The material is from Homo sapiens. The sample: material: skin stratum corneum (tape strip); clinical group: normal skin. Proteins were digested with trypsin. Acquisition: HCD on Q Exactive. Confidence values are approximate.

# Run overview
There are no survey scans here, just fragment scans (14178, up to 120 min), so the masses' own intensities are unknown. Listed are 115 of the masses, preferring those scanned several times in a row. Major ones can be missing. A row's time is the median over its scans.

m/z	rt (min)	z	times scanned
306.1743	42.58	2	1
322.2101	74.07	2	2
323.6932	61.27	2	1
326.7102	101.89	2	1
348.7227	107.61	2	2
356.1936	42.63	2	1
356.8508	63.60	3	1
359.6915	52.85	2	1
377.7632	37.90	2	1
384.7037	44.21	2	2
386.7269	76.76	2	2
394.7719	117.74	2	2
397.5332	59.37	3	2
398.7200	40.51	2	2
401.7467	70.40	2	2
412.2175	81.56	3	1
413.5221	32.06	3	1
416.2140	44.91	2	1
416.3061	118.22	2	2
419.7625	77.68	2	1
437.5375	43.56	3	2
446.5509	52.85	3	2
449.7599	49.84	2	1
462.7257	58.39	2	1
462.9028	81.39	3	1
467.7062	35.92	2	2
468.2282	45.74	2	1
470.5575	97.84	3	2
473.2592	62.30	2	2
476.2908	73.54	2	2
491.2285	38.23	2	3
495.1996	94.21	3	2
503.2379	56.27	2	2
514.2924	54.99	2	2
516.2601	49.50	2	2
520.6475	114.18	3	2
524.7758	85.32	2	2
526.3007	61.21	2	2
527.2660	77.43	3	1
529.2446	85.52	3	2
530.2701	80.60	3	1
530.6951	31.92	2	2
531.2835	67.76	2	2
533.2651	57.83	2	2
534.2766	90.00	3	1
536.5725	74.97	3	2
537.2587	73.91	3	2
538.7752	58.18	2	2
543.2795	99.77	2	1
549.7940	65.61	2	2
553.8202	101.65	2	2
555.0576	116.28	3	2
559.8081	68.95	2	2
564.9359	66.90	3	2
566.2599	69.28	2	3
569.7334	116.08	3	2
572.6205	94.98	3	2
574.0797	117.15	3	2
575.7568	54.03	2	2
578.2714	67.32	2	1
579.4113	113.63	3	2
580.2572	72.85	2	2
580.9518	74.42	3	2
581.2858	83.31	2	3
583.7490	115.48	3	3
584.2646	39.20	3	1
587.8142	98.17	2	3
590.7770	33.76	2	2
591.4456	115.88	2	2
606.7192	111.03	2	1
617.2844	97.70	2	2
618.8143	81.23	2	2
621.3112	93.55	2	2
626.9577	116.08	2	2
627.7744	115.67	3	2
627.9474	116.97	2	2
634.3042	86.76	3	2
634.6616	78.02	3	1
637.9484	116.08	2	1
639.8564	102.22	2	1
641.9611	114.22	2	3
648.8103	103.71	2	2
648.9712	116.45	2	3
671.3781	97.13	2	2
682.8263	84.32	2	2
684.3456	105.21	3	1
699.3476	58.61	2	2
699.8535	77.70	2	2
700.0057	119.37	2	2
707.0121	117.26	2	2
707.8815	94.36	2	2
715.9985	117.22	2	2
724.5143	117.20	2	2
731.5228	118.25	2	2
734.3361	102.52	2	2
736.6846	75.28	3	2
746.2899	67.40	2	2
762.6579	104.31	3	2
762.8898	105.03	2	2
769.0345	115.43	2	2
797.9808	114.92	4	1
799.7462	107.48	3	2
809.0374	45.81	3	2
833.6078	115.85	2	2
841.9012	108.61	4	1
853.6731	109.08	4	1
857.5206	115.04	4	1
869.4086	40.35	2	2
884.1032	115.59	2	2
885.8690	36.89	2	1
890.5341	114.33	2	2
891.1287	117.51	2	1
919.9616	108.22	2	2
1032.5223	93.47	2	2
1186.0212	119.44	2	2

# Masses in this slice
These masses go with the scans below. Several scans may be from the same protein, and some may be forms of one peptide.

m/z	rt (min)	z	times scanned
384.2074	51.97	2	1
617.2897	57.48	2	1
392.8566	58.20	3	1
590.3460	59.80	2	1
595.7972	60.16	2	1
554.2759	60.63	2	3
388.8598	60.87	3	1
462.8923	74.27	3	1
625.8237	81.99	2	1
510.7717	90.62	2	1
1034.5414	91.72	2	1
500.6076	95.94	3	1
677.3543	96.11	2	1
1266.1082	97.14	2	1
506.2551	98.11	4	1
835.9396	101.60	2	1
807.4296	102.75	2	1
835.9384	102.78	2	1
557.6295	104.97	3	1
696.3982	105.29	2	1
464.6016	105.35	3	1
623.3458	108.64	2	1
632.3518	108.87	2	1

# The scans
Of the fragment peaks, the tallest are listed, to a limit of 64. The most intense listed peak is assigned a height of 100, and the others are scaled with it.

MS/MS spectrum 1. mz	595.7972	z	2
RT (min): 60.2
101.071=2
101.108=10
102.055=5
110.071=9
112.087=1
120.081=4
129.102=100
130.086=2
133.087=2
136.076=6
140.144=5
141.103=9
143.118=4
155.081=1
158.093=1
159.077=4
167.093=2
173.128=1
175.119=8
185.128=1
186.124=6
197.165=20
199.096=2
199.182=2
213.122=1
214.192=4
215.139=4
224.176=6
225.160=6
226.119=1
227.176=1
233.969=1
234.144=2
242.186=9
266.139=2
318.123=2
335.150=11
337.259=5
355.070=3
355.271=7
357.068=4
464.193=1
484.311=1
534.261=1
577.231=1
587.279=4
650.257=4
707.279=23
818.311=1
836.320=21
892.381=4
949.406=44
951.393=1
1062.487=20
Likeliest peptide: KLLEGE[+57.0215]EC[+57.0215]R
Certainty: likely, 70%
Lower-ranked matches: something unlisted (unlikely, 30%)
Protein: Keratin, type II cytoskeletal 2 epidermal (KRT2, P35908) (or a close relative), if the peptide is right
Fragment annotation:
101.108 → a1
102.055 → Imm-E
112.087 → Imm-R-NH3
158.093 → y1-NH3
175.119 → y1
199.182 → internal-LL-CO
214.192 → a2
224.176 → b2-H2O
225.160 → b2-NH3
227.176 → internal-LL
234.144 → b4-NH3^2
242.186 → b2
318.123 → y2-NH3
335.150 → y2
337.259 → b3-H2O
355.271 → b3
464.193 → y3
484.311 → b4
587.279 → parent-NH3^2
650.257 → y4
707.279 → y5
818.311 → y6-H2O
836.320 → y6
949.406 → y7
1062.487 → y8

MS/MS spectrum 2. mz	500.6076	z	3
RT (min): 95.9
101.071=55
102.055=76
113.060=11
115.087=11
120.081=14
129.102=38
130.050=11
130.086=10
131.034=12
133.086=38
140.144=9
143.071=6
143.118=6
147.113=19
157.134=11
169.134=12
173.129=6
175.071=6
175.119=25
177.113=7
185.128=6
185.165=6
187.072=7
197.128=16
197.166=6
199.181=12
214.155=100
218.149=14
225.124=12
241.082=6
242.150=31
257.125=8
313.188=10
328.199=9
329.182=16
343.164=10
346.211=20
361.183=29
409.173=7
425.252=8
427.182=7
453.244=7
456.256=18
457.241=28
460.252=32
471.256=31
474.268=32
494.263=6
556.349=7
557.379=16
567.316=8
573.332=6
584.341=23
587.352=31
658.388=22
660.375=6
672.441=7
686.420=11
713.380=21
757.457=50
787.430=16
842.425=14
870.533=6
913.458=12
Likeliest peptide: KLNDLEEALQQAK
Certainty: confident, 99%
Protein: Keratin, type II cytoskeletal 2 epidermal (KRT2, P35908) (or a close relative)
Fragment annotation:
101.071 → Imm-Q
102.055 → Imm-E
129.102 → y1-H2O
130.086 → y1-NH3
147.113 → y1
218.149 → y2
313.188 → internal-ALQ
328.199 → y3-H2O
329.182 → y3-NH3
343.164 → internal-LND
346.211 → y3
453.244 → b4-H2O
456.256 → y4-H2O
471.256 → b4
474.268 → y4
556.349 → a5
567.316 → b5-NH3
584.341 → b5
587.352 → y5
658.388 → y6
713.380 → b6
787.430 → y7
842.425 → b7
913.458 → b8

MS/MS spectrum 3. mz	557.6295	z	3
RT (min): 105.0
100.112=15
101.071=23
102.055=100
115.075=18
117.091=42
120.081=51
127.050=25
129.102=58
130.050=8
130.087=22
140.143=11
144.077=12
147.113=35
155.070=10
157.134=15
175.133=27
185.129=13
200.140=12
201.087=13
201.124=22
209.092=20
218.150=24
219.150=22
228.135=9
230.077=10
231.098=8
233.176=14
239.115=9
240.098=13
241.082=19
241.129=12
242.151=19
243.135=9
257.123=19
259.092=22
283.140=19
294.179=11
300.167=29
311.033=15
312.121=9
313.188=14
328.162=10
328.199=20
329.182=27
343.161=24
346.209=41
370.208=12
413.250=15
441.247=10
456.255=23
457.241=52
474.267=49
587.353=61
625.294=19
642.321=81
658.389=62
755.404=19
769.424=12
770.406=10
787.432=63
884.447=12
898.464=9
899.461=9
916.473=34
Against scan 2, the neutral mass is about 171.07 Da heavier. The peaks in common include that scan's y1, y2, y3, y4, y5, y6 and y7. Shifted by that mass: scan 2's b4 to 642.321 (b5 here), b5 to 755.404 (b6 here), b6 to 884.447 (b7 here).
Likeliest peptide: [+57.0215]-NKLNDLEEALQQAK
Certainty: likely, 70%
Lower-ranked matches: something unlisted (unlikely, 30%)
Protein: Keratin, type II cytoskeletal 2 epidermal (KRT2, P35908) (or a close relative), if the peptide is right
Fragment annotation:
101.071 → Imm-Q
102.055 → Imm-E
129.102 → y1-H2O
130.087 → y1-NH3
144.077 → a1
147.113 → y1
157.134 → internal-AL-CO
185.129 → internal-AL
200.140 → y2-H2O
201.087 → internal-EA
201.124 → y2-NH3
218.150 → y2
228.135 → internal-LN
230.077 → internal-ND
231.098 → internal-EE-CO
241.082 → internal-EE-H2O
242.151 → internal-LQ
243.135 → internal-LE
257.123 → internal-QQ
259.092 → internal-EE
283.140 → b2-NH3
294.179 → y5^2
300.167 → b2
313.188 → internal-ALQ
328.162 → internal-QQA
328.199 → y3-H2O
329.182 → y3-NH3
343.161 → internal-LND
346.209 → y3
370.208 → internal-LQQ
413.250 → b3
441.247 → internal-ALQQ
456.255 → y4-H2O
457.241 → y4-NH3
474.267 → y4
587.353 → y5
625.294 → b5-NH3
642.321 → b5
658.389 → y6
755.404 → b6
769.424 → y7-H2O
770.406 → y7-NH3
787.432 → y7
884.447 → b7
898.464 → y8-H2O
899.461 → y8-H2O iso1
916.473 → y8

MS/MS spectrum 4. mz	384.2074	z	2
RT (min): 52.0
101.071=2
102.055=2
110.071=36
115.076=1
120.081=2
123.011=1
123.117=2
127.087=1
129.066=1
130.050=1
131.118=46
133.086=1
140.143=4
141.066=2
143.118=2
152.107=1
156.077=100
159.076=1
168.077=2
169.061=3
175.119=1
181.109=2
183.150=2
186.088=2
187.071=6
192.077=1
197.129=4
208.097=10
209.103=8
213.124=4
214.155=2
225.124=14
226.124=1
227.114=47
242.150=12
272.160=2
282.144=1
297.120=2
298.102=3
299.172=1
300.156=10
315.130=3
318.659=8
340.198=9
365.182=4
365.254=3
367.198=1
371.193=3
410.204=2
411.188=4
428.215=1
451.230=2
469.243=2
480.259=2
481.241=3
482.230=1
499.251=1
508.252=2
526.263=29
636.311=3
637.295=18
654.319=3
Likeliest peptide: LQGEIAH
Certainty: confident, 99%
Protein: Keratin, type II cytoskeletal 2 epidermal (KRT2, P35908) (or a close relative)
Fragment annotation:
101.071 → Imm-Q
102.055 → Imm-E
110.071 → Imm-H
156.077 → y1
159.076 → internal-GE-CO
169.061 → internal-GE-H2O
186.088 → internal-QG
187.071 → internal-GE
209.103 → y2-H2O
214.155 → a2
225.124 → b2-NH3
227.114 → y2
242.150 → b2
282.144 → b3-NH3
297.120 → internal-QGE-H2O
299.172 → b3
300.156 → internal-GEI
315.130 → internal-QGE
318.659 → y6-H2O^2
340.198 → y3
371.193 → internal-GEIA
410.204 → b4-H2O
411.188 → b4-NH3
428.215 → b4
451.230 → y4-H2O
469.243 → y4
508.252 → y5-H2O
526.263 → y5
636.311 → y6-H2O
637.295 → y6-NH3
654.319 → y6

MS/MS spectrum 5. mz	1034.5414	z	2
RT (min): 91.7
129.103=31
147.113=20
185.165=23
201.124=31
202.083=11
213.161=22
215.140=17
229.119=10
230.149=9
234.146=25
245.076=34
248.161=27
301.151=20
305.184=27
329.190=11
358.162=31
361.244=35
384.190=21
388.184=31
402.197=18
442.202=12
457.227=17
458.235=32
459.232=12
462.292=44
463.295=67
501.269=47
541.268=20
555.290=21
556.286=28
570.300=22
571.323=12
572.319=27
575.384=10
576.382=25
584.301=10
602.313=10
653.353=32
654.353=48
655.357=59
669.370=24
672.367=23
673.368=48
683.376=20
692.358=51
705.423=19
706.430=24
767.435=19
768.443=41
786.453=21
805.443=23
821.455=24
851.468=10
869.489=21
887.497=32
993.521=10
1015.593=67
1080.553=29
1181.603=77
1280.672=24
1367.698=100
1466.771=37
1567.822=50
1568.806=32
Likeliest peptide: LSSNVTVSVTSSTISSNVASK
Certainty: confident, 99%
Protein: Keratin, type II cytoskeletal 2 epidermal (KRT2, P35908) (or a close relative)
Fragment annotation:
129.103 → y1-H2O
147.113 → y1
201.124 → b2
234.146 → y2
301.151 → internal-SNV
305.184 → y3
384.190 → b4-H2O
388.184 → internal-SSNV
402.197 → b4
501.269 → b5
584.301 → b6-H2O
602.313 → b6
683.376 → b7-H2O
692.358 → y7
805.443 → y8
993.521 → y10
1080.553 → y11
1181.603 → y12
1280.672 → y13
1367.698 → y14
1466.771 → y15
1567.822 → y16

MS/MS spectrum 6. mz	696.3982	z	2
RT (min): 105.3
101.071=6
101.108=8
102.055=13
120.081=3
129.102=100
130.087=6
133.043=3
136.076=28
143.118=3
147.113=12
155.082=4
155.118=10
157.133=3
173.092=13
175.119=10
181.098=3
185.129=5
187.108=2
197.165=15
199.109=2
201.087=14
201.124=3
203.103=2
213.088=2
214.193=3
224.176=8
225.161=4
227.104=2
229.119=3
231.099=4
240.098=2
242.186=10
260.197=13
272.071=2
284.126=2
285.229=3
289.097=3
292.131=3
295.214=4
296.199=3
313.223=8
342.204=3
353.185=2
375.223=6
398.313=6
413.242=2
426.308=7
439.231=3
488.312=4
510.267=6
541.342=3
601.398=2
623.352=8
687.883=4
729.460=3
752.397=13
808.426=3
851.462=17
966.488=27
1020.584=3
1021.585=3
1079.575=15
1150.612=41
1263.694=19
Likeliest peptide: KLALDVEIATYR
Certainty: confident, 99%
Protein: Keratin, type II cytoskeletal 2 epidermal (KRT2, P35908) (or a close relative)
Fragment annotation:
101.108 → a1
102.055 → Imm-E
136.076 → Imm-Y
155.082 → internal-AT-H2O
157.133 → internal-LA-CO
173.092 → internal-AT
175.119 → y1
185.129 → internal-LA
201.124 → internal-LD-CO
214.193 → a2
224.176 → b2-H2O
225.161 → b2-NH3
229.119 → internal-LD
242.186 → b2
285.229 → a3
295.214 → b3-H2O
296.199 → b3-NH3
313.223 → b3
342.204 → internal-VEI
398.313 → a4
413.242 → internal-LALD
426.308 → b4
439.231 → y3
510.267 → y4
623.352 → y5
687.883 → parent-NH3^2
752.397 → y6
851.462 → y7
966.488 → y8
1079.575 → y9
1150.612 → y10
1263.694 → y11

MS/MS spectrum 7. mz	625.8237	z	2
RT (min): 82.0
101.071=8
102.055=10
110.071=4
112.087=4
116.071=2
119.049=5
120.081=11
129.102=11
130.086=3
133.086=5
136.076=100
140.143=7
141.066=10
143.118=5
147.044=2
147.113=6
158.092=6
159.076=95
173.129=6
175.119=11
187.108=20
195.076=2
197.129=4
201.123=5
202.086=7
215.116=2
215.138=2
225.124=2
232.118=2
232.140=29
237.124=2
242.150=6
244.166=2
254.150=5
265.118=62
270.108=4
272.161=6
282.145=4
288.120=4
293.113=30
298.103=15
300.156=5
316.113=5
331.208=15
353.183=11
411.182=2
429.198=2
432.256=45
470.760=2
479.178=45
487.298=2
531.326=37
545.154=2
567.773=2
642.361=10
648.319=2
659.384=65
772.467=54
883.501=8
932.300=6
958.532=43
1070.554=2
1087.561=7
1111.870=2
Likeliest peptide: YEE[+57.0215]LQVTVGR
Certainty: probable, 90%
Protein: Keratin, type II cytoskeletal 2 epidermal (KRT2, P35908) (or a close relative)
Fragment annotation:
101.071 → Imm-Q
102.055 → Imm-E
112.087 → Imm-R-NH3
136.076 → Imm-Y
158.092 → y1-NH3
173.129 → internal-VT-CO
175.119 → y1
201.123 → internal-VT
215.116 → y2-NH3
232.140 → y2
242.150 → internal-LQ
265.118 → a2
272.161 → internal-E[+57.0215]L-CO
282.145 → internal-E[+57.0215]L-H2O
288.120 → internal-EE[+57.0215]-CO
293.113 → b2
298.103 → internal-EE[+57.0215]-H2O
300.156 → internal-E[+57.0215]L
316.113 → internal-EE[+57.0215]
331.208 → y3
429.198 → internal-EE[+57.0215]L
432.256 → y4
470.760 → y8-H2O^2
479.178 → b3
531.326 → y5
642.361 → y6-NH3
659.384 → y6
772.467 → y7
958.532 → y8
1070.554 → y9-NH3

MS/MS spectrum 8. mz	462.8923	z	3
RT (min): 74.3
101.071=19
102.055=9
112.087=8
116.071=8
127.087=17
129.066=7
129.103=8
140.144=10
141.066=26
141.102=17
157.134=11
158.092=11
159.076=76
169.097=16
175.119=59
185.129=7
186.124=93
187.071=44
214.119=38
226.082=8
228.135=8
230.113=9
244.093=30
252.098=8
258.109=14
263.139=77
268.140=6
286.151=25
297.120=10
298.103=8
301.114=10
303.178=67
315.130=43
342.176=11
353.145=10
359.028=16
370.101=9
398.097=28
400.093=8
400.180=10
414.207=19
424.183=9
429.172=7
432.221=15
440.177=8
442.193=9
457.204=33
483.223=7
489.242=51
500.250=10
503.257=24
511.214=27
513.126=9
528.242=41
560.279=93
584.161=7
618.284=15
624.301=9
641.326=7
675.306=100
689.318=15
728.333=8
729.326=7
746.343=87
Likeliest peptide: NVQDAIADAE[+57.0215]QR
Certainty: possible, 45%
Lower-ranked matches: NVQDAIAD[+57.0215]AEQR (unlikely, 30%); something unlisted (unlikely, 25%)
Protein: Keratin, type II cytoskeletal 2 epidermal (KRT2, P35908) (or a close relative), if the peptide is right
Fragment annotation (first sequence):
101.071 → Imm-Q
112.087 → Imm-R-NH3
157.134 → internal-AI-CO
158.092 → y1-NH3
159.076 → internal-DA-CO
175.119 → y1
185.129 → internal-AI
186.124 → a2
187.071 → internal-DA
214.119 → b2
228.135 → internal-VQ
230.113 → internal-AE[+57.0215]-CO
244.093 → internal-QD
258.109 → internal-AE[+57.0215]
286.151 → y2-NH3
297.120 → internal-E[+57.0215]Q-H2O
303.178 → y2
315.130 → internal-E[+57.0215]Q
342.176 → b3
440.177 → b4-NH3
457.204 → b4
489.242 → y3
500.250 → a5
511.214 → b5-NH3
528.242 → b5
560.279 → y4
624.301 → b6-NH3
641.326 → b6
675.306 → y5
728.333 → y6-H2O
746.343 → y6

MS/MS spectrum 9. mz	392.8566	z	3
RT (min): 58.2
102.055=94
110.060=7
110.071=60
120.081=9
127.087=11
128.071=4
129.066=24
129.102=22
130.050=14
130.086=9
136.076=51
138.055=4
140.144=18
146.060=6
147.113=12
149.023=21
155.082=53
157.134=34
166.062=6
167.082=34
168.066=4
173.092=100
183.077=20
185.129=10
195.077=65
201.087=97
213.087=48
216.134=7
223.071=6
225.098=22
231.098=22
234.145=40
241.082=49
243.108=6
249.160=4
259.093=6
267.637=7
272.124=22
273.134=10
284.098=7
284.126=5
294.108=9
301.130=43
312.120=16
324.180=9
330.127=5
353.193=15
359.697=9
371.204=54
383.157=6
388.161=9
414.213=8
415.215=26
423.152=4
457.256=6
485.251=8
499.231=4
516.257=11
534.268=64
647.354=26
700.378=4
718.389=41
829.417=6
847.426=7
Likeliest peptide: EEAEALYHSK
Certainty: confident, 99%
Protein: Keratin, type II cytoskeletal 2 epidermal (KRT2, P35908) (or a close relative)
Fragment annotation:
102.055 → a1
110.071 → Imm-H
129.102 → y1-H2O
130.086 → y1-NH3
136.076 → Imm-Y
147.113 → y1
157.134 → internal-AL-CO
173.092 → internal-EA-CO
183.077 → internal-EA-H2O
185.129 → internal-AL
201.087 → internal-EA
216.134 → y2-H2O
225.098 → internal-HS
231.098 → a2
234.145 → y2
241.082 → b2-H2O
259.093 → b2
267.637 → y4^2
272.124 → internal-AEA
273.134 → internal-YH-CO
301.130 → internal-YH
312.120 → b3-H2O
324.180 → y5^2
330.127 → b3
353.193 → y3-H2O
359.697 → y6^2
371.204 → y3
388.161 → internal-YHS
414.213 → internal-LYH
415.215 → y7-H2O^2
485.251 → internal-ALYH
516.257 → y4-H2O
534.268 → y4
647.354 → y5
700.378 → y6-H2O
718.389 → y6
829.417 → y7-H2O
847.426 → y7

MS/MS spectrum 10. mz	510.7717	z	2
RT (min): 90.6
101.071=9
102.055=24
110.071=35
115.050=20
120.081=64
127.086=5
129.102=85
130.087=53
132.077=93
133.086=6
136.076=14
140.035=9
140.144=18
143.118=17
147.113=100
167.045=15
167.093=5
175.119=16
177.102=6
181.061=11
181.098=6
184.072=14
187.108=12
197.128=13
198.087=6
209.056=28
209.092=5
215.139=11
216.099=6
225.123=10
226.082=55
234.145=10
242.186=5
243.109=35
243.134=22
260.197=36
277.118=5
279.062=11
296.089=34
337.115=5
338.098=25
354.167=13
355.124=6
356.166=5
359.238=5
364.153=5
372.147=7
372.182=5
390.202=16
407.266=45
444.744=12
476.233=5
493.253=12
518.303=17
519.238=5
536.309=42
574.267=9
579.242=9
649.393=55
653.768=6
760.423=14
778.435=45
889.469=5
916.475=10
Likeliest peptide: NQEIEFLK
Certainty: confident, 99%
Protein: Keratin, type II cytoskeletal 2 epidermal (KRT2, P35908) (or a close relative)
Fragment annotation:
101.071 → Imm-Q
102.055 → Imm-E
120.081 → Imm-F
129.102 → y1-H2O
130.087 → y1-NH3
147.113 → y1
215.139 → internal-EI-CO
225.123 → internal-EI-H2O
226.082 → b2-NH3
242.186 → y2-H2O
243.109 → b2
243.134 → internal-EI
260.197 → y2
277.118 → internal-EF
355.124 → b3-NH3
390.202 → internal-IEF
407.266 → y3
444.744 → y7-H2O^2
518.303 → y4-H2O
536.309 → y4
649.393 → y5
760.423 → y6-H2O
778.435 → y6
889.469 → y7-NH3

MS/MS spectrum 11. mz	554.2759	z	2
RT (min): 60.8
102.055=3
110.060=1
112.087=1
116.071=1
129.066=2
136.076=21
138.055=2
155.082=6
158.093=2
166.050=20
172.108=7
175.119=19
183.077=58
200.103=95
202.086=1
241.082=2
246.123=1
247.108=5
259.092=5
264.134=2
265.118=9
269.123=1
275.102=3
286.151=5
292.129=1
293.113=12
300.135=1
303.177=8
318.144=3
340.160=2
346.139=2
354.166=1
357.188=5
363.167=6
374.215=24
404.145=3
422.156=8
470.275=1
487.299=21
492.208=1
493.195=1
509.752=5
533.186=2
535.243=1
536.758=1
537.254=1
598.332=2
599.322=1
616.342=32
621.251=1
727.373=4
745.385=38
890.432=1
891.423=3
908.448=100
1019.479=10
Likeliest peptide: AQYEEIAQR
Certainty: confident, 99%
Protein: Keratin, type II cytoskeletal 2 epidermal (KRT2, P35908) (or a close relative)
Fragment annotation:
102.055 → Imm-E
112.087 → Imm-R-NH3
136.076 → Imm-Y
158.093 → y1-NH3
172.108 → a2
175.119 → y1
183.077 → b2-NH3
200.103 → b2
241.082 → internal-EE-H2O
259.092 → internal-EE
264.134 → internal-QY-CO
265.118 → internal-YE-CO
275.102 → internal-YE-H2O
286.151 → y2-NH3
292.129 → internal-QY
293.113 → internal-YE
303.177 → y2
346.139 → b3-NH3
357.188 → y3-NH3
363.167 → b3
374.215 → y3
404.145 → internal-YEE-H2O
422.156 → internal-YEE
470.275 → y4-NH3
487.299 → y4
492.208 → b4
509.752 → y8-H2O^2
535.243 → internal-YEEI
598.332 → y5-H2O
616.342 → y5
621.251 → b5
727.373 → y6-H2O
745.385 → y6
890.432 → y7-H2O
891.423 → y7-NH3
908.448 → y7
1019.479 → y8-NH3

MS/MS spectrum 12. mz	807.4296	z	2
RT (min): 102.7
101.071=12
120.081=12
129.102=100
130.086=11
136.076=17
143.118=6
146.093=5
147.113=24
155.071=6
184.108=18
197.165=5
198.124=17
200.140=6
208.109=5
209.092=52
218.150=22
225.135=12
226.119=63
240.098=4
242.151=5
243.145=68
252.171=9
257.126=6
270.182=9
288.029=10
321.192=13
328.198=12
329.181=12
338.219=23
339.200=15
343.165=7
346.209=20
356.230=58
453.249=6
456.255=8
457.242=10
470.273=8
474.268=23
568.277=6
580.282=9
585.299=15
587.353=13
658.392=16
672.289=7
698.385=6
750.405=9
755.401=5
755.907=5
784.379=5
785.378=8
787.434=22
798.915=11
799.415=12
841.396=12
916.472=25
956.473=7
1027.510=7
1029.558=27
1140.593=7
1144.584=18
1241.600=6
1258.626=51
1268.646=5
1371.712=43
Against scan 2, the neutral mass is about 114.04 Da heavier. Shared peaks include scan 2's y1, y2, y3, y4, y5, y6 and y7. Shifted by that mass: that scan's b4 to 585.299 (b5 here), b5 to 698.385 (b6 here), b7 to 956.473 (b8 here), b8 to 1027.510 (b9 here).
Likeliest peptide: NKLNDLEEALQQAK
Certainty: confident, 99%
Protein: Keratin, type II cytoskeletal 2 epidermal (KRT2, P35908) (or a close relative)
Fragment annotation:
101.071 → Imm-Q
129.102 → y1-H2O
130.086 → y1-NH3
147.113 → y1
200.140 → y2-H2O
218.150 → y2
225.135 → b2-H2O
226.119 → b2-NH3
242.151 → internal-LQ
243.145 → b2
257.126 → internal-QQ
328.198 → y3-H2O
329.181 → y3-NH3
338.219 → b3-H2O
339.200 → b3-NH3
343.165 → internal-LND
346.209 → y3
356.230 → b3
453.249 → b4-NH3
456.255 → y4-H2O
457.242 → y4-NH3
470.273 → b4
474.268 → y4
568.277 → b5-NH3
585.299 → b5
587.353 → y5
658.392 → y6
698.385 → b6
750.405 → y13^2
787.434 → y7
798.915 → parent-NH3^2
799.415 → parent-NH3^2 iso1
916.472 → y8
956.473 → b8
1027.510 → b9
1029.558 → y9
1140.593 → b10
1144.584 → y10
1241.600 → y11-NH3
1258.626 → y11
1268.646 → b11
1371.712 → y12

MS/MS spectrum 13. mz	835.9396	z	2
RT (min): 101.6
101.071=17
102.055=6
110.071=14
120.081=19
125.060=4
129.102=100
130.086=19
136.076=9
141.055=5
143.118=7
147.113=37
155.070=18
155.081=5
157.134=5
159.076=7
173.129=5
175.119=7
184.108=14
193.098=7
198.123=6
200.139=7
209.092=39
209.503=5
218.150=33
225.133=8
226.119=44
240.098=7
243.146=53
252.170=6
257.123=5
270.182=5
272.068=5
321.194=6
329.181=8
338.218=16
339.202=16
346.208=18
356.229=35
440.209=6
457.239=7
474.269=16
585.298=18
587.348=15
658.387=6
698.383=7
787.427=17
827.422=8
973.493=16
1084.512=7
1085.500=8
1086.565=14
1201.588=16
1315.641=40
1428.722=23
Likeliest peptide: NKLNDLE[+57.0215]EALQQAK
Certainty: possible, 50%
Lower-ranked matches: NKLNDLEE[+57.0215]ALQQAK (unlikely, 25%); something unlisted (unlikely, 25%)
Protein: Keratin, type II cytoskeletal 2 epidermal (KRT2, P35908) (or a close relative), if the peptide is right
Fragment annotation (first sequence):
101.071 → Imm-Q
102.055 → Imm-E
129.102 → y1-H2O
130.086 → y1-NH3
147.113 → y1
200.139 → y2-H2O
218.150 → y2
225.133 → b2-H2O
226.119 → b2-NH3
243.146 → b2
257.123 → internal-QQ
329.181 → y3-NH3
338.218 → b3-H2O
339.202 → b3-NH3
346.208 → y3
356.229 → b3
457.239 → y4-NH3
474.269 → y4
585.298 → b5
587.348 → y5
658.387 → y6
698.383 → b6
787.427 → y7
827.422 → parent-NH3^2
973.493 → y8
1084.512 → b9
1086.565 → y9
1201.588 → y10
1315.641 → y11
1428.722 → y12

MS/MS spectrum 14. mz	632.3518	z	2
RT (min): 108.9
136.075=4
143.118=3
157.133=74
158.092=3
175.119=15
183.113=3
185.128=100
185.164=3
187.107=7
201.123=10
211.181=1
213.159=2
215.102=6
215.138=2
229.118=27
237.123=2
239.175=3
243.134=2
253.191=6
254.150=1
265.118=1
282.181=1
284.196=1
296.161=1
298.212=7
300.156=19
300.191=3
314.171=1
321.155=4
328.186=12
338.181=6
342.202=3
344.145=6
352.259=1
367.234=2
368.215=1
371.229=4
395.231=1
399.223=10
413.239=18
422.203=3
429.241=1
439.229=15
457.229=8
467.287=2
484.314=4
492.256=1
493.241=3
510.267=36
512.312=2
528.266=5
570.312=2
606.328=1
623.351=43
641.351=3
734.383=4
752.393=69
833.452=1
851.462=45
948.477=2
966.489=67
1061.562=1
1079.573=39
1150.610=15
Relative to scan 6, this peptide measures about 128.09 Da lighter. Recurring here: that scan's y3, y4, y5, y6, y7, y8, y9 and y10. Moved by the same mass: that scan's b3 to 185.128 (b2 here), b4 to 298.212 (b3 here).
Likeliest peptide: LALDVEIATYR
Certainty: confident, 99%
Protein: Keratin, type II cytoskeletal 2 epidermal (KRT2, P35908) (or a close relative)
Fragment annotation:
136.075 → Imm-Y
157.133 → a2
158.092 → y1-NH3
175.119 → y1
185.128 → b2
187.107 → internal-DV-CO
201.123 → internal-LD-CO
215.102 → internal-DV
215.138 → internal-EI-CO
229.118 → internal-LD
237.123 → internal-TY-CO
243.134 → internal-EI
265.118 → internal-TY
296.161 → internal-EIA-H2O
298.212 → b3
300.156 → internal-ALD
314.171 → internal-EIA
321.155 → y2-NH3
328.186 → internal-LDV
338.181 → y2
342.202 → internal-VEI
344.145 → internal-DVE
395.231 → b4-H2O
399.223 → internal-ALDV
413.239 → b4
422.203 → y3-NH3
439.229 → y3
457.229 → internal-LDVE
484.314 → a5
492.256 → y4-H2O
493.241 → y4-NH3
510.267 → y4
512.312 → b5
606.328 → y5-NH3
623.351 → y5
641.351 → b6
734.383 → y6-H2O
752.393 → y6
833.452 → y7-H2O
851.462 → y7
948.477 → y8-H2O
966.489 → y8
1061.562 → y9-H2O
1079.573 → y9
1150.610 → y10

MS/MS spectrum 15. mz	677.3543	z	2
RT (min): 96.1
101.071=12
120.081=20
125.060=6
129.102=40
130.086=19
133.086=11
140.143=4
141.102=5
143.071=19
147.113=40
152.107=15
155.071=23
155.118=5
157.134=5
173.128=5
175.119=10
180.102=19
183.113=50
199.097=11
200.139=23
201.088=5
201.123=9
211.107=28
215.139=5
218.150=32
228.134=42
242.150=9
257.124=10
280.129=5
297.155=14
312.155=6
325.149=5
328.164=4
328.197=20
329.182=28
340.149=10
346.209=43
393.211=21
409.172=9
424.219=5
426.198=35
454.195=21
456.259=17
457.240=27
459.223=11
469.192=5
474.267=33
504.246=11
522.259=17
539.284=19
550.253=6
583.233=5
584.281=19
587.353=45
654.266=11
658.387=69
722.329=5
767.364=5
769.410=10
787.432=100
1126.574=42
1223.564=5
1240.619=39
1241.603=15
Against scan 2, the neutral mass is about 146.11 Da lighter. Recurring here: scan 2's y1, y2, y3, y4, y5, y6 and y7. Shifted by that mass: scan 2's b4 to 325.149 (b3 here), b8 to 767.364 (b7 here).
Likeliest peptide: LND[-18.0106]LEEALQQAK
Certainty: likely, 70%
Lower-ranked matches: LNDLE[-18.0106]EALQQAK (unlikely, 15%); something unlisted (unlikely, 15%)
Protein: Keratin, type II cytoskeletal 2 epidermal (KRT2, P35908) (or a close relative)
Fragment annotation (first sequence):
101.071 → Imm-Q
129.102 → y1-H2O
130.086 → y1-NH3
147.113 → y1
200.139 → a2
201.088 → internal-EA
201.123 → y2-NH3
211.107 → b2-NH3
218.150 → y2
228.134 → b2
242.150 → internal-LQ
257.124 → internal-QQ
297.155 → a3
325.149 → b3
328.164 → internal-QQA
328.197 → y3-H2O
329.182 → y3-NH3
340.149 → internal-D[-18.0106]LE
346.209 → y3
454.195 → internal-ND[-18.0106]LE
456.259 → y4-H2O
457.240 → y4-NH3
469.192 → internal-D[-18.0106]LEE
474.267 → y4
550.253 → b5-NH3
587.353 → y5
658.387 → y6
767.364 → b7
787.432 → y7
1126.574 → y10
1240.619 → y11

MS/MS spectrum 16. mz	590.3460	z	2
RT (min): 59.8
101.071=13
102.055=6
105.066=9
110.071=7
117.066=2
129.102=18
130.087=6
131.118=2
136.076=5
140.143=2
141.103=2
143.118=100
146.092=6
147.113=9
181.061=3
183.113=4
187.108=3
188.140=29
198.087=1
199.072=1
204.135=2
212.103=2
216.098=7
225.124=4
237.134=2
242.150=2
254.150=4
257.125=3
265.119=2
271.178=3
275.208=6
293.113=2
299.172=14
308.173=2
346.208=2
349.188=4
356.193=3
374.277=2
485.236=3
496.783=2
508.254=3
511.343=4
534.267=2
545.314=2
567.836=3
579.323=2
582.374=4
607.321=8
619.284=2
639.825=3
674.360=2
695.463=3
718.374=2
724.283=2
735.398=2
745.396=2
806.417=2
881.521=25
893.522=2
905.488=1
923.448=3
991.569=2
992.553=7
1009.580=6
Likeliest peptide: [+57.0215]-LQGEIAHVKK
Certainty: probable, 85%
Lower-ranked matches: something unlisted (unlikely, 15%)
Protein: Keratin, type II cytoskeletal 2 epidermal (KRT2, P35908) (or a close relative)
Fragment annotation:
101.071 → Imm-Q
102.055 → Imm-E
110.071 → Imm-H
129.102 → y1-H2O
130.087 → y1-NH3
143.118 → a1
147.113 → y1
237.134 → internal-HV
271.178 → a2
275.208 → y2
299.172 → b2
308.173 → internal-AHV
356.193 → b3
374.277 → y3
485.236 → b4
496.783 → y9-NH3^2
582.374 → y5
695.463 → y6
806.417 → b7
881.521 → y8
905.488 → b8
991.569 → y9-H2O
992.553 → y9-NH3
1009.580 → y9

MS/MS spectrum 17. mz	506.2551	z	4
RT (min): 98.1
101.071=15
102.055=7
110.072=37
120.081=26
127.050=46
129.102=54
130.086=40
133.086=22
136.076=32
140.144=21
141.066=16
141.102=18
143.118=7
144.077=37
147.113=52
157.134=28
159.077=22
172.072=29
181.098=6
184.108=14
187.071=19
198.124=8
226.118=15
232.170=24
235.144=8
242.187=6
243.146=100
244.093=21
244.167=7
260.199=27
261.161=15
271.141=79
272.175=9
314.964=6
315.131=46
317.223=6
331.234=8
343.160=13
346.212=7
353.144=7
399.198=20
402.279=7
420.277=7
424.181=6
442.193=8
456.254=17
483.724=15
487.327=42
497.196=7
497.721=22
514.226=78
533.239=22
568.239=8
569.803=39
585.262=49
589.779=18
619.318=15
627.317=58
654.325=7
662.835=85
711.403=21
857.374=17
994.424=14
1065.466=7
Likeliest peptide: [+57.0215]-NVQDAIADAEQRGEHALK
Certainty: probable, 85%
Lower-ranked matches: something unlisted (unlikely, 15%)
Protein: Keratin, type II cytoskeletal 2 epidermal (KRT2, P35908) (or a close relative)
Fragment annotation:
101.071 → Imm-Q
102.055 → Imm-E
110.072 → Imm-H
129.102 → y1-H2O
130.086 → y1-NH3
144.077 → a1
147.113 → y1
159.077 → internal-DA-CO
172.072 → b1
187.071 → internal-DA
242.187 → y2-H2O
243.146 → a2
244.093 → internal-QD
260.199 → y2
271.141 → b2
315.131 → internal-QDA
331.234 → y3
343.160 → internal-VQD
399.198 → b3
497.196 → b4-NH3
514.226 → b4
568.239 → b5-NH3
569.803 → y10^2
585.262 → b5
627.317 → y11^2
654.325 → y12-NH3^2
662.835 → y12^2

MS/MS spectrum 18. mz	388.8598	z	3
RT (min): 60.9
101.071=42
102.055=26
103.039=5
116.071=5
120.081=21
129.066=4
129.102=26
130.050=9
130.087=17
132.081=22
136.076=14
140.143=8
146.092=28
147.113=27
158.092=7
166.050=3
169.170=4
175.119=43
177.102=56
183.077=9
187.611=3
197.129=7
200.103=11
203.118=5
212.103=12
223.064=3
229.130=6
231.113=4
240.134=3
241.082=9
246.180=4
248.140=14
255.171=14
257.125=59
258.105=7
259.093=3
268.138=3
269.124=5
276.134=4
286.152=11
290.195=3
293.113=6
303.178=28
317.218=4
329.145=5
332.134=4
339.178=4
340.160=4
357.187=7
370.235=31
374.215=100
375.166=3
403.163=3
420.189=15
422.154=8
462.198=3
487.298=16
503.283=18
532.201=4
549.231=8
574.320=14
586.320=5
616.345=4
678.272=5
Compared with scan 11, this peptide measures about 57.02 Da heavier. Shared peaks include that scan's y1, y2, y3, y4 and y5. Shifted by that mass: that scan's b2 to 257.125, b3 to 420.189, b4 to 549.231, b5 to 678.272.
Likeliest peptide: [+57.0215]-AQYEEIAQR
Certainty: probable, 85%
Lower-ranked matches: something unlisted (unlikely, 15%)
Protein: Keratin, type II cytoskeletal 2 epidermal (KRT2, P35908) (or a close relative)
Fragment annotation:
101.071 → a1
102.055 → Imm-E
129.066 → b1
136.076 → Imm-Y
158.092 → y1-NH3
175.119 → y1
187.611 → y3^2
200.103 → internal-AQ
229.130 → a2
241.082 → internal-EE-H2O
257.125 → b2
259.093 → internal-EE
286.152 → y2-NH3
293.113 → internal-YE
303.178 → y2
357.187 → y3-NH3
374.215 → y3
403.163 → b3-NH3
420.189 → b3
422.154 → internal-YEE
487.298 → y4
532.201 → b4-NH3
549.231 → b4
616.345 → y5
678.272 → b5

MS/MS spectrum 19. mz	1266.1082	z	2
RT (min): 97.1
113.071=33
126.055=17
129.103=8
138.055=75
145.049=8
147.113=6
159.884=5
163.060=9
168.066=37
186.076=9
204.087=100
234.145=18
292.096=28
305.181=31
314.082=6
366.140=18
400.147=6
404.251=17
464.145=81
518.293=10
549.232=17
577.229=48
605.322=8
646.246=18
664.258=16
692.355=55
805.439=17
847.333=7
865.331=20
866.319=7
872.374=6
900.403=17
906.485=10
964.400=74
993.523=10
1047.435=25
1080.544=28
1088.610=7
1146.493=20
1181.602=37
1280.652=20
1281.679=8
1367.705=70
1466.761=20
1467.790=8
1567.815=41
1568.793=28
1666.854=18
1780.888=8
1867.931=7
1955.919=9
Compared with scan 5, this peptide measures about 463.13 Da heavier. Shared peaks include scan 5's y8, y10, y11, y12, y13, y14, y15 and y16. Shifted by that mass: scan 5's b2 to 664.258 (b6 here), b4 to 865.331 (b8 here), b5 to 964.400 (b9 here).
Likeliest peptide: [+57.0215]-M[+15.9949]SGDLSSNVTVSVTSSTISSNVASK
Certainty: likely, 70%
Lower-ranked matches: something unlisted (unlikely, 30%)
Protein: Keratin, type II cytoskeletal 2 epidermal (KRT2, P35908) (or a close relative), if the peptide is right
Fragment annotation:
129.103 → y1-H2O
147.113 → y1
234.145 → y2
292.096 → b2
305.181 → y3
400.147 → b4-CH4SO
404.251 → y4
464.145 → b4
518.293 → y5
549.232 → a5
577.229 → b5
605.322 → y6
646.246 → b6-H2O
664.258 → b6
692.355 → y7
805.439 → y8
847.333 → b8-H2O
865.331 → b8
900.403 → b9-CH4SO
906.485 → y9
964.400 → b9
993.523 → y10
1047.435 → b10-H2O
1080.544 → y11
1146.493 → b11-H2O
1181.602 → y12
1280.652 → y13
1367.705 → y14
1466.761 → y15
1567.815 → y16
1666.854 → y17
1867.931 → y19

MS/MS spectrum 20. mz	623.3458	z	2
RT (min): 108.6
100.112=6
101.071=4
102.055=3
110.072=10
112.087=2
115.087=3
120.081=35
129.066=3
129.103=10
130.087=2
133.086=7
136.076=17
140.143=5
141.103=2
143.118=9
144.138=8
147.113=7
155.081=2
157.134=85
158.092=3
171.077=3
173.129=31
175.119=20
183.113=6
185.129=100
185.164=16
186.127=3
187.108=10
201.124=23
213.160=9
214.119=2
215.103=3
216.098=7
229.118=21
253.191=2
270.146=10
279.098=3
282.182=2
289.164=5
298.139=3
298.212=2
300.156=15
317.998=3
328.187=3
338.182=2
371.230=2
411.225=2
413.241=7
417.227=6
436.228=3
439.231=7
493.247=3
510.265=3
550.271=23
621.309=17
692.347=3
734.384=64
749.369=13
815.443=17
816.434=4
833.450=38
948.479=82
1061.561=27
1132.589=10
Against scan 14, the neutral mass is about 18.01 Da lighter. Recurring here: scan 14's b2, b3, b4, y1, y2, y3 and y4. Moved by the same mass: that scan's y6 to 734.384, y7 to 833.450, y8 to 948.479, y9 to 1061.561, y10 to 1132.589.
Likeliest peptide: LALDVE[-18.0106]IATYR
Certainty: probable, 85%
Lower-ranked matches: something unlisted (unlikely, 15%)
Protein: Keratin, type II cytoskeletal 2 epidermal (KRT2, P35908) (or a close relative)
Fragment annotation:
112.087 → Imm-R-NH3
136.076 → Imm-Y
157.134 → a2
158.092 → y1-NH3
175.119 → y1
185.129 → b2
187.108 → internal-DV-CO
201.124 → internal-LD-CO
215.103 → internal-DV
229.118 → internal-LD
298.212 → b3
300.156 → internal-ALD
328.187 → internal-LDV
338.182 → y2
413.241 → b4
417.227 → y7^2
439.231 → y3
493.247 → y4-NH3
510.265 → y4
734.384 → y6
815.443 → y7-H2O
816.434 → y7-NH3
833.450 → y7
948.479 → y8
1061.561 → y9
1132.589 → y10

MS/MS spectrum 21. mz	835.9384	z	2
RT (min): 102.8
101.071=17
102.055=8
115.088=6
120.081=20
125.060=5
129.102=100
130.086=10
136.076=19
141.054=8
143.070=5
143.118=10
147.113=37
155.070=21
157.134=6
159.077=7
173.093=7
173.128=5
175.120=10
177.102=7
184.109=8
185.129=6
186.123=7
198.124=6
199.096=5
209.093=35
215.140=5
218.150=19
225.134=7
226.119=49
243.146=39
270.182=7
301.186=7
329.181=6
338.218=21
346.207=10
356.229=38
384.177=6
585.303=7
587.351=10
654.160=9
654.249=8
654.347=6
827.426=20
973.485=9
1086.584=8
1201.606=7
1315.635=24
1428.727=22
Compared with scan 12, this peptide measures about 57.02 Da heavier. The peaks in common include that scan's b2, b3, b5, y1, y2, y3 and y5. Shifted by that mass: that scan's y8 to 973.485, y9 to 1086.584, y10 to 1201.606, y11 to 1315.635, y12 to 1428.727.
Likeliest peptide: NKLNDLEE[+57.0215]ALQQAK
Certainty: likely, 70%
Lower-ranked matches: something unlisted (unlikely, 30%)
Protein: Keratin, type II cytoskeletal 2 epidermal (KRT2, P35908) (or a close relative), if the peptide is right
Fragment annotation:
101.071 → Imm-Q
102.055 → Imm-E
129.102 → y1-H2O
130.086 → y1-NH3
147.113 → y1
157.134 → internal-AL-CO
185.129 → internal-AL
218.150 → y2
225.134 → b2-H2O
226.119 → b2-NH3
243.146 → b2
329.181 → y3-NH3
338.218 → b3-H2O
346.207 → y3
356.229 → b3
585.303 → b5
587.351 → y5
827.426 → b7
973.485 → y8
1086.584 → y9
1201.606 → y10
1315.635 → y11
1428.727 → y12

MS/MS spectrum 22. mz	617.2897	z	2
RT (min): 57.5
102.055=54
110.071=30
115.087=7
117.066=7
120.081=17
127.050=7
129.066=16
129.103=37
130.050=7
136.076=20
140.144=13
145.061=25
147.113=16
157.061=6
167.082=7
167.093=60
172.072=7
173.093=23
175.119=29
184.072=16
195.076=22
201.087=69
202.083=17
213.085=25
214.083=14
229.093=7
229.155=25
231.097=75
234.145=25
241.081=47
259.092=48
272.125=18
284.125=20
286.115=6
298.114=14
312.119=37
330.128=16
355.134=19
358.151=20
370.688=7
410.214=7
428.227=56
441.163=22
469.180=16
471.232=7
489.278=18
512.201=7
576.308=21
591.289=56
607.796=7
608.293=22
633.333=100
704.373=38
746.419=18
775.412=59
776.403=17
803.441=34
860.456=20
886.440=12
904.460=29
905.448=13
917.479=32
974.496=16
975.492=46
Relative to scan 9, this peptide measures about 57.02 Da heavier. Shared peaks include that scan's b2, b3, y1 and y2. Moved by the same mass: that scan's y3 to 428.227, y4 to 591.289, y5 to 704.373, y6 to 775.412, y7 to 904.460.
Likeliest peptide: EEAEALYH[+57.0215]SK
Certainty: probable, 90%
Protein: Keratin, type II cytoskeletal 2 epidermal (KRT2, P35908) (or a close relative)
Fragment annotation:
102.055 → a1
110.071 → Imm-H
129.103 → y1-H2O
136.076 → Imm-Y
147.113 → y1
173.093 → internal-EA-CO
201.087 → internal-EA
231.097 → a2
234.145 → y2
241.081 → b2-H2O
259.092 → b2
272.125 → internal-AEA
312.119 → b3-H2O
330.128 → b3
358.151 → internal-YH[+57.0215]
410.214 → y3-H2O
428.227 → y3
441.163 → b4-H2O
512.201 → b5-H2O
591.289 → y4
608.293 → parent-H2O^2
704.373 → y5
775.412 → y6
886.440 → y7-H2O
904.460 → y7
975.492 → y8

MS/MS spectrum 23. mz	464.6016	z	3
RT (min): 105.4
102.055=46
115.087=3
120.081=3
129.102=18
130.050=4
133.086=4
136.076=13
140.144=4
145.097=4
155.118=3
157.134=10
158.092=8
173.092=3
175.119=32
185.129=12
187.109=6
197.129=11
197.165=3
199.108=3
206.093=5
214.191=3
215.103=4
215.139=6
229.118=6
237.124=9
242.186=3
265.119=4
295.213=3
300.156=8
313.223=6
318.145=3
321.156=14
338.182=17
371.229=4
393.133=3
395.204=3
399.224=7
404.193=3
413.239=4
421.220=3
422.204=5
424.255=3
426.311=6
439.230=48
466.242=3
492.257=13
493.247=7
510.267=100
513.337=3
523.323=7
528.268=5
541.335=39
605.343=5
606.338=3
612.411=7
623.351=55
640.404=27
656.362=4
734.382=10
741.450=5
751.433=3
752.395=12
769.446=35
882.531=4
Same neutral mass as scan 6, in a different charge state and at about the same time. Recurring here: that scan's b2, b3, b4, y1, y3, y4, y5 and y6.
Likeliest peptide: KLALDVEIATYR
Certainty: confident, 99%
Protein: Keratin, type II cytoskeletal 2 epidermal (KRT2, P35908) (or a close relative)
Fragment annotation:
102.055 → Imm-E
136.076 → Imm-Y
145.097 → internal-AT-CO
157.134 → internal-LA-CO
158.092 → y1-NH3
173.092 → internal-AT
175.119 → y1
185.129 → internal-LA
187.109 → internal-DV-CO
214.191 → a2
215.103 → internal-DV
229.118 → internal-LD
237.124 → internal-TY-CO
242.186 → b2
265.119 → internal-TY
295.213 → b3-H2O
300.156 → internal-ALD
313.223 → b3
321.156 → y2-NH3
338.182 → y2
399.224 → internal-ALDV
413.239 → internal-LALD
421.220 → y3-H2O
422.204 → y3-NH3
426.311 → b4
439.230 → y3
492.257 → y4-H2O
510.267 → y4
513.337 → a5
523.323 → b5-H2O
541.335 → b5
605.343 → y5-H2O
612.411 → a6
623.351 → y5
640.404 → b6
734.382 → y6-H2O
741.450 → a7
751.433 → b7-H2O
752.395 → y6
769.446 → b7
882.531 → b8

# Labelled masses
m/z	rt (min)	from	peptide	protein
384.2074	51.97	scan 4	LQGEIAH	KRT2 (or a close relative)
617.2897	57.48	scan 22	EEAEALYH[+57.0215]SK	KRT2 (or a close relative)
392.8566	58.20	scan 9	EEAEALYHSK	KRT2 (or a close relative)
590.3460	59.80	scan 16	[+57.0215]-LQGEIAHVKK	KRT2 (or a close relative)
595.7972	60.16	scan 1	KLLEGE[+57.0215]EC[+57.0215]R (uncertain)	KRT2 (or a close relative), if the peptide is right
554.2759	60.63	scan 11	AQYEEIAQR	KRT2 (or a close relative)
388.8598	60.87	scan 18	[+57.0215]-AQYEEIAQR	KRT2 (or a close relative)
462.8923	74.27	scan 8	NVQDAIADAE[+57.0215]QR (only a guess)	KRT2 (or a close relative), if the peptide is right
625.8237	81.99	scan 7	YEE[+57.0215]LQVTVGR	KRT2 (or a close relative)
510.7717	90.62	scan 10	NQEIEFLK	KRT2 (or a close relative)
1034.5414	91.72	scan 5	LSSNVTVSVTSSTISSNVASK	KRT2 (or a close relative)
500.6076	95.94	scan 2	KLNDLEEALQQAK	KRT2 (or a close relative)
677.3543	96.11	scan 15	LND[-18.0106]LEEALQQAK (site uncertain)	KRT2 (or a close relative)
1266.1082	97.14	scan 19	[+57.0215]-M[+15.9949]SGDLSSNVTVSVTSSTISSNVASK (uncertain)	KRT2 (or a close relative), if the peptide is right
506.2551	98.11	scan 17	[+57.0215]-NVQDAIADAEQRGEHALK	KRT2 (or a close relative)
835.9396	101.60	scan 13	NKLNDLE[+57.0215]EALQQAK (only a guess)	KRT2 (or a close relative), if the peptide is right
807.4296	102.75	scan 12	NKLNDLEEALQQAK	KRT2 (or a close relative)
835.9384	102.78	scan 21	NKLNDLEE[+57.0215]ALQQAK (uncertain)	KRT2 (or a close relative), if the peptide is right
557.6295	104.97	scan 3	[+57.0215]-NKLNDLEEALQQAK (uncertain)	KRT2 (or a close relative), if the peptide is right
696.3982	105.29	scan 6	KLALDVEIATYR	KRT2 (or a close relative)
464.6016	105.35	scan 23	KLALDVEIATYR	KRT2 (or a close relative)
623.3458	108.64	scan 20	LALDVE[-18.0106]IATYR	KRT2 (or a close relative)
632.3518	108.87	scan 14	LALDVEIATYR	KRT2 (or a close relative)

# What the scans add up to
- Scans 2, 4, 5, 6, 7, 9, 10, 11, 12, 14, 15, 16, 17, 18, 20, 22 and 23: 13 peptides of Keratin, type II cytoskeletal 2 epidermal (KRT2, P35908). These scans cover residues 307-314, 354-362, 365-384, 406-415, 419-436, 440-453, 470-481 and 495-515 of its 639 residues. 3 of the peptides could also come from a close relative. Scans 1, 3, 8, 13, 19 and 21 may belong here too.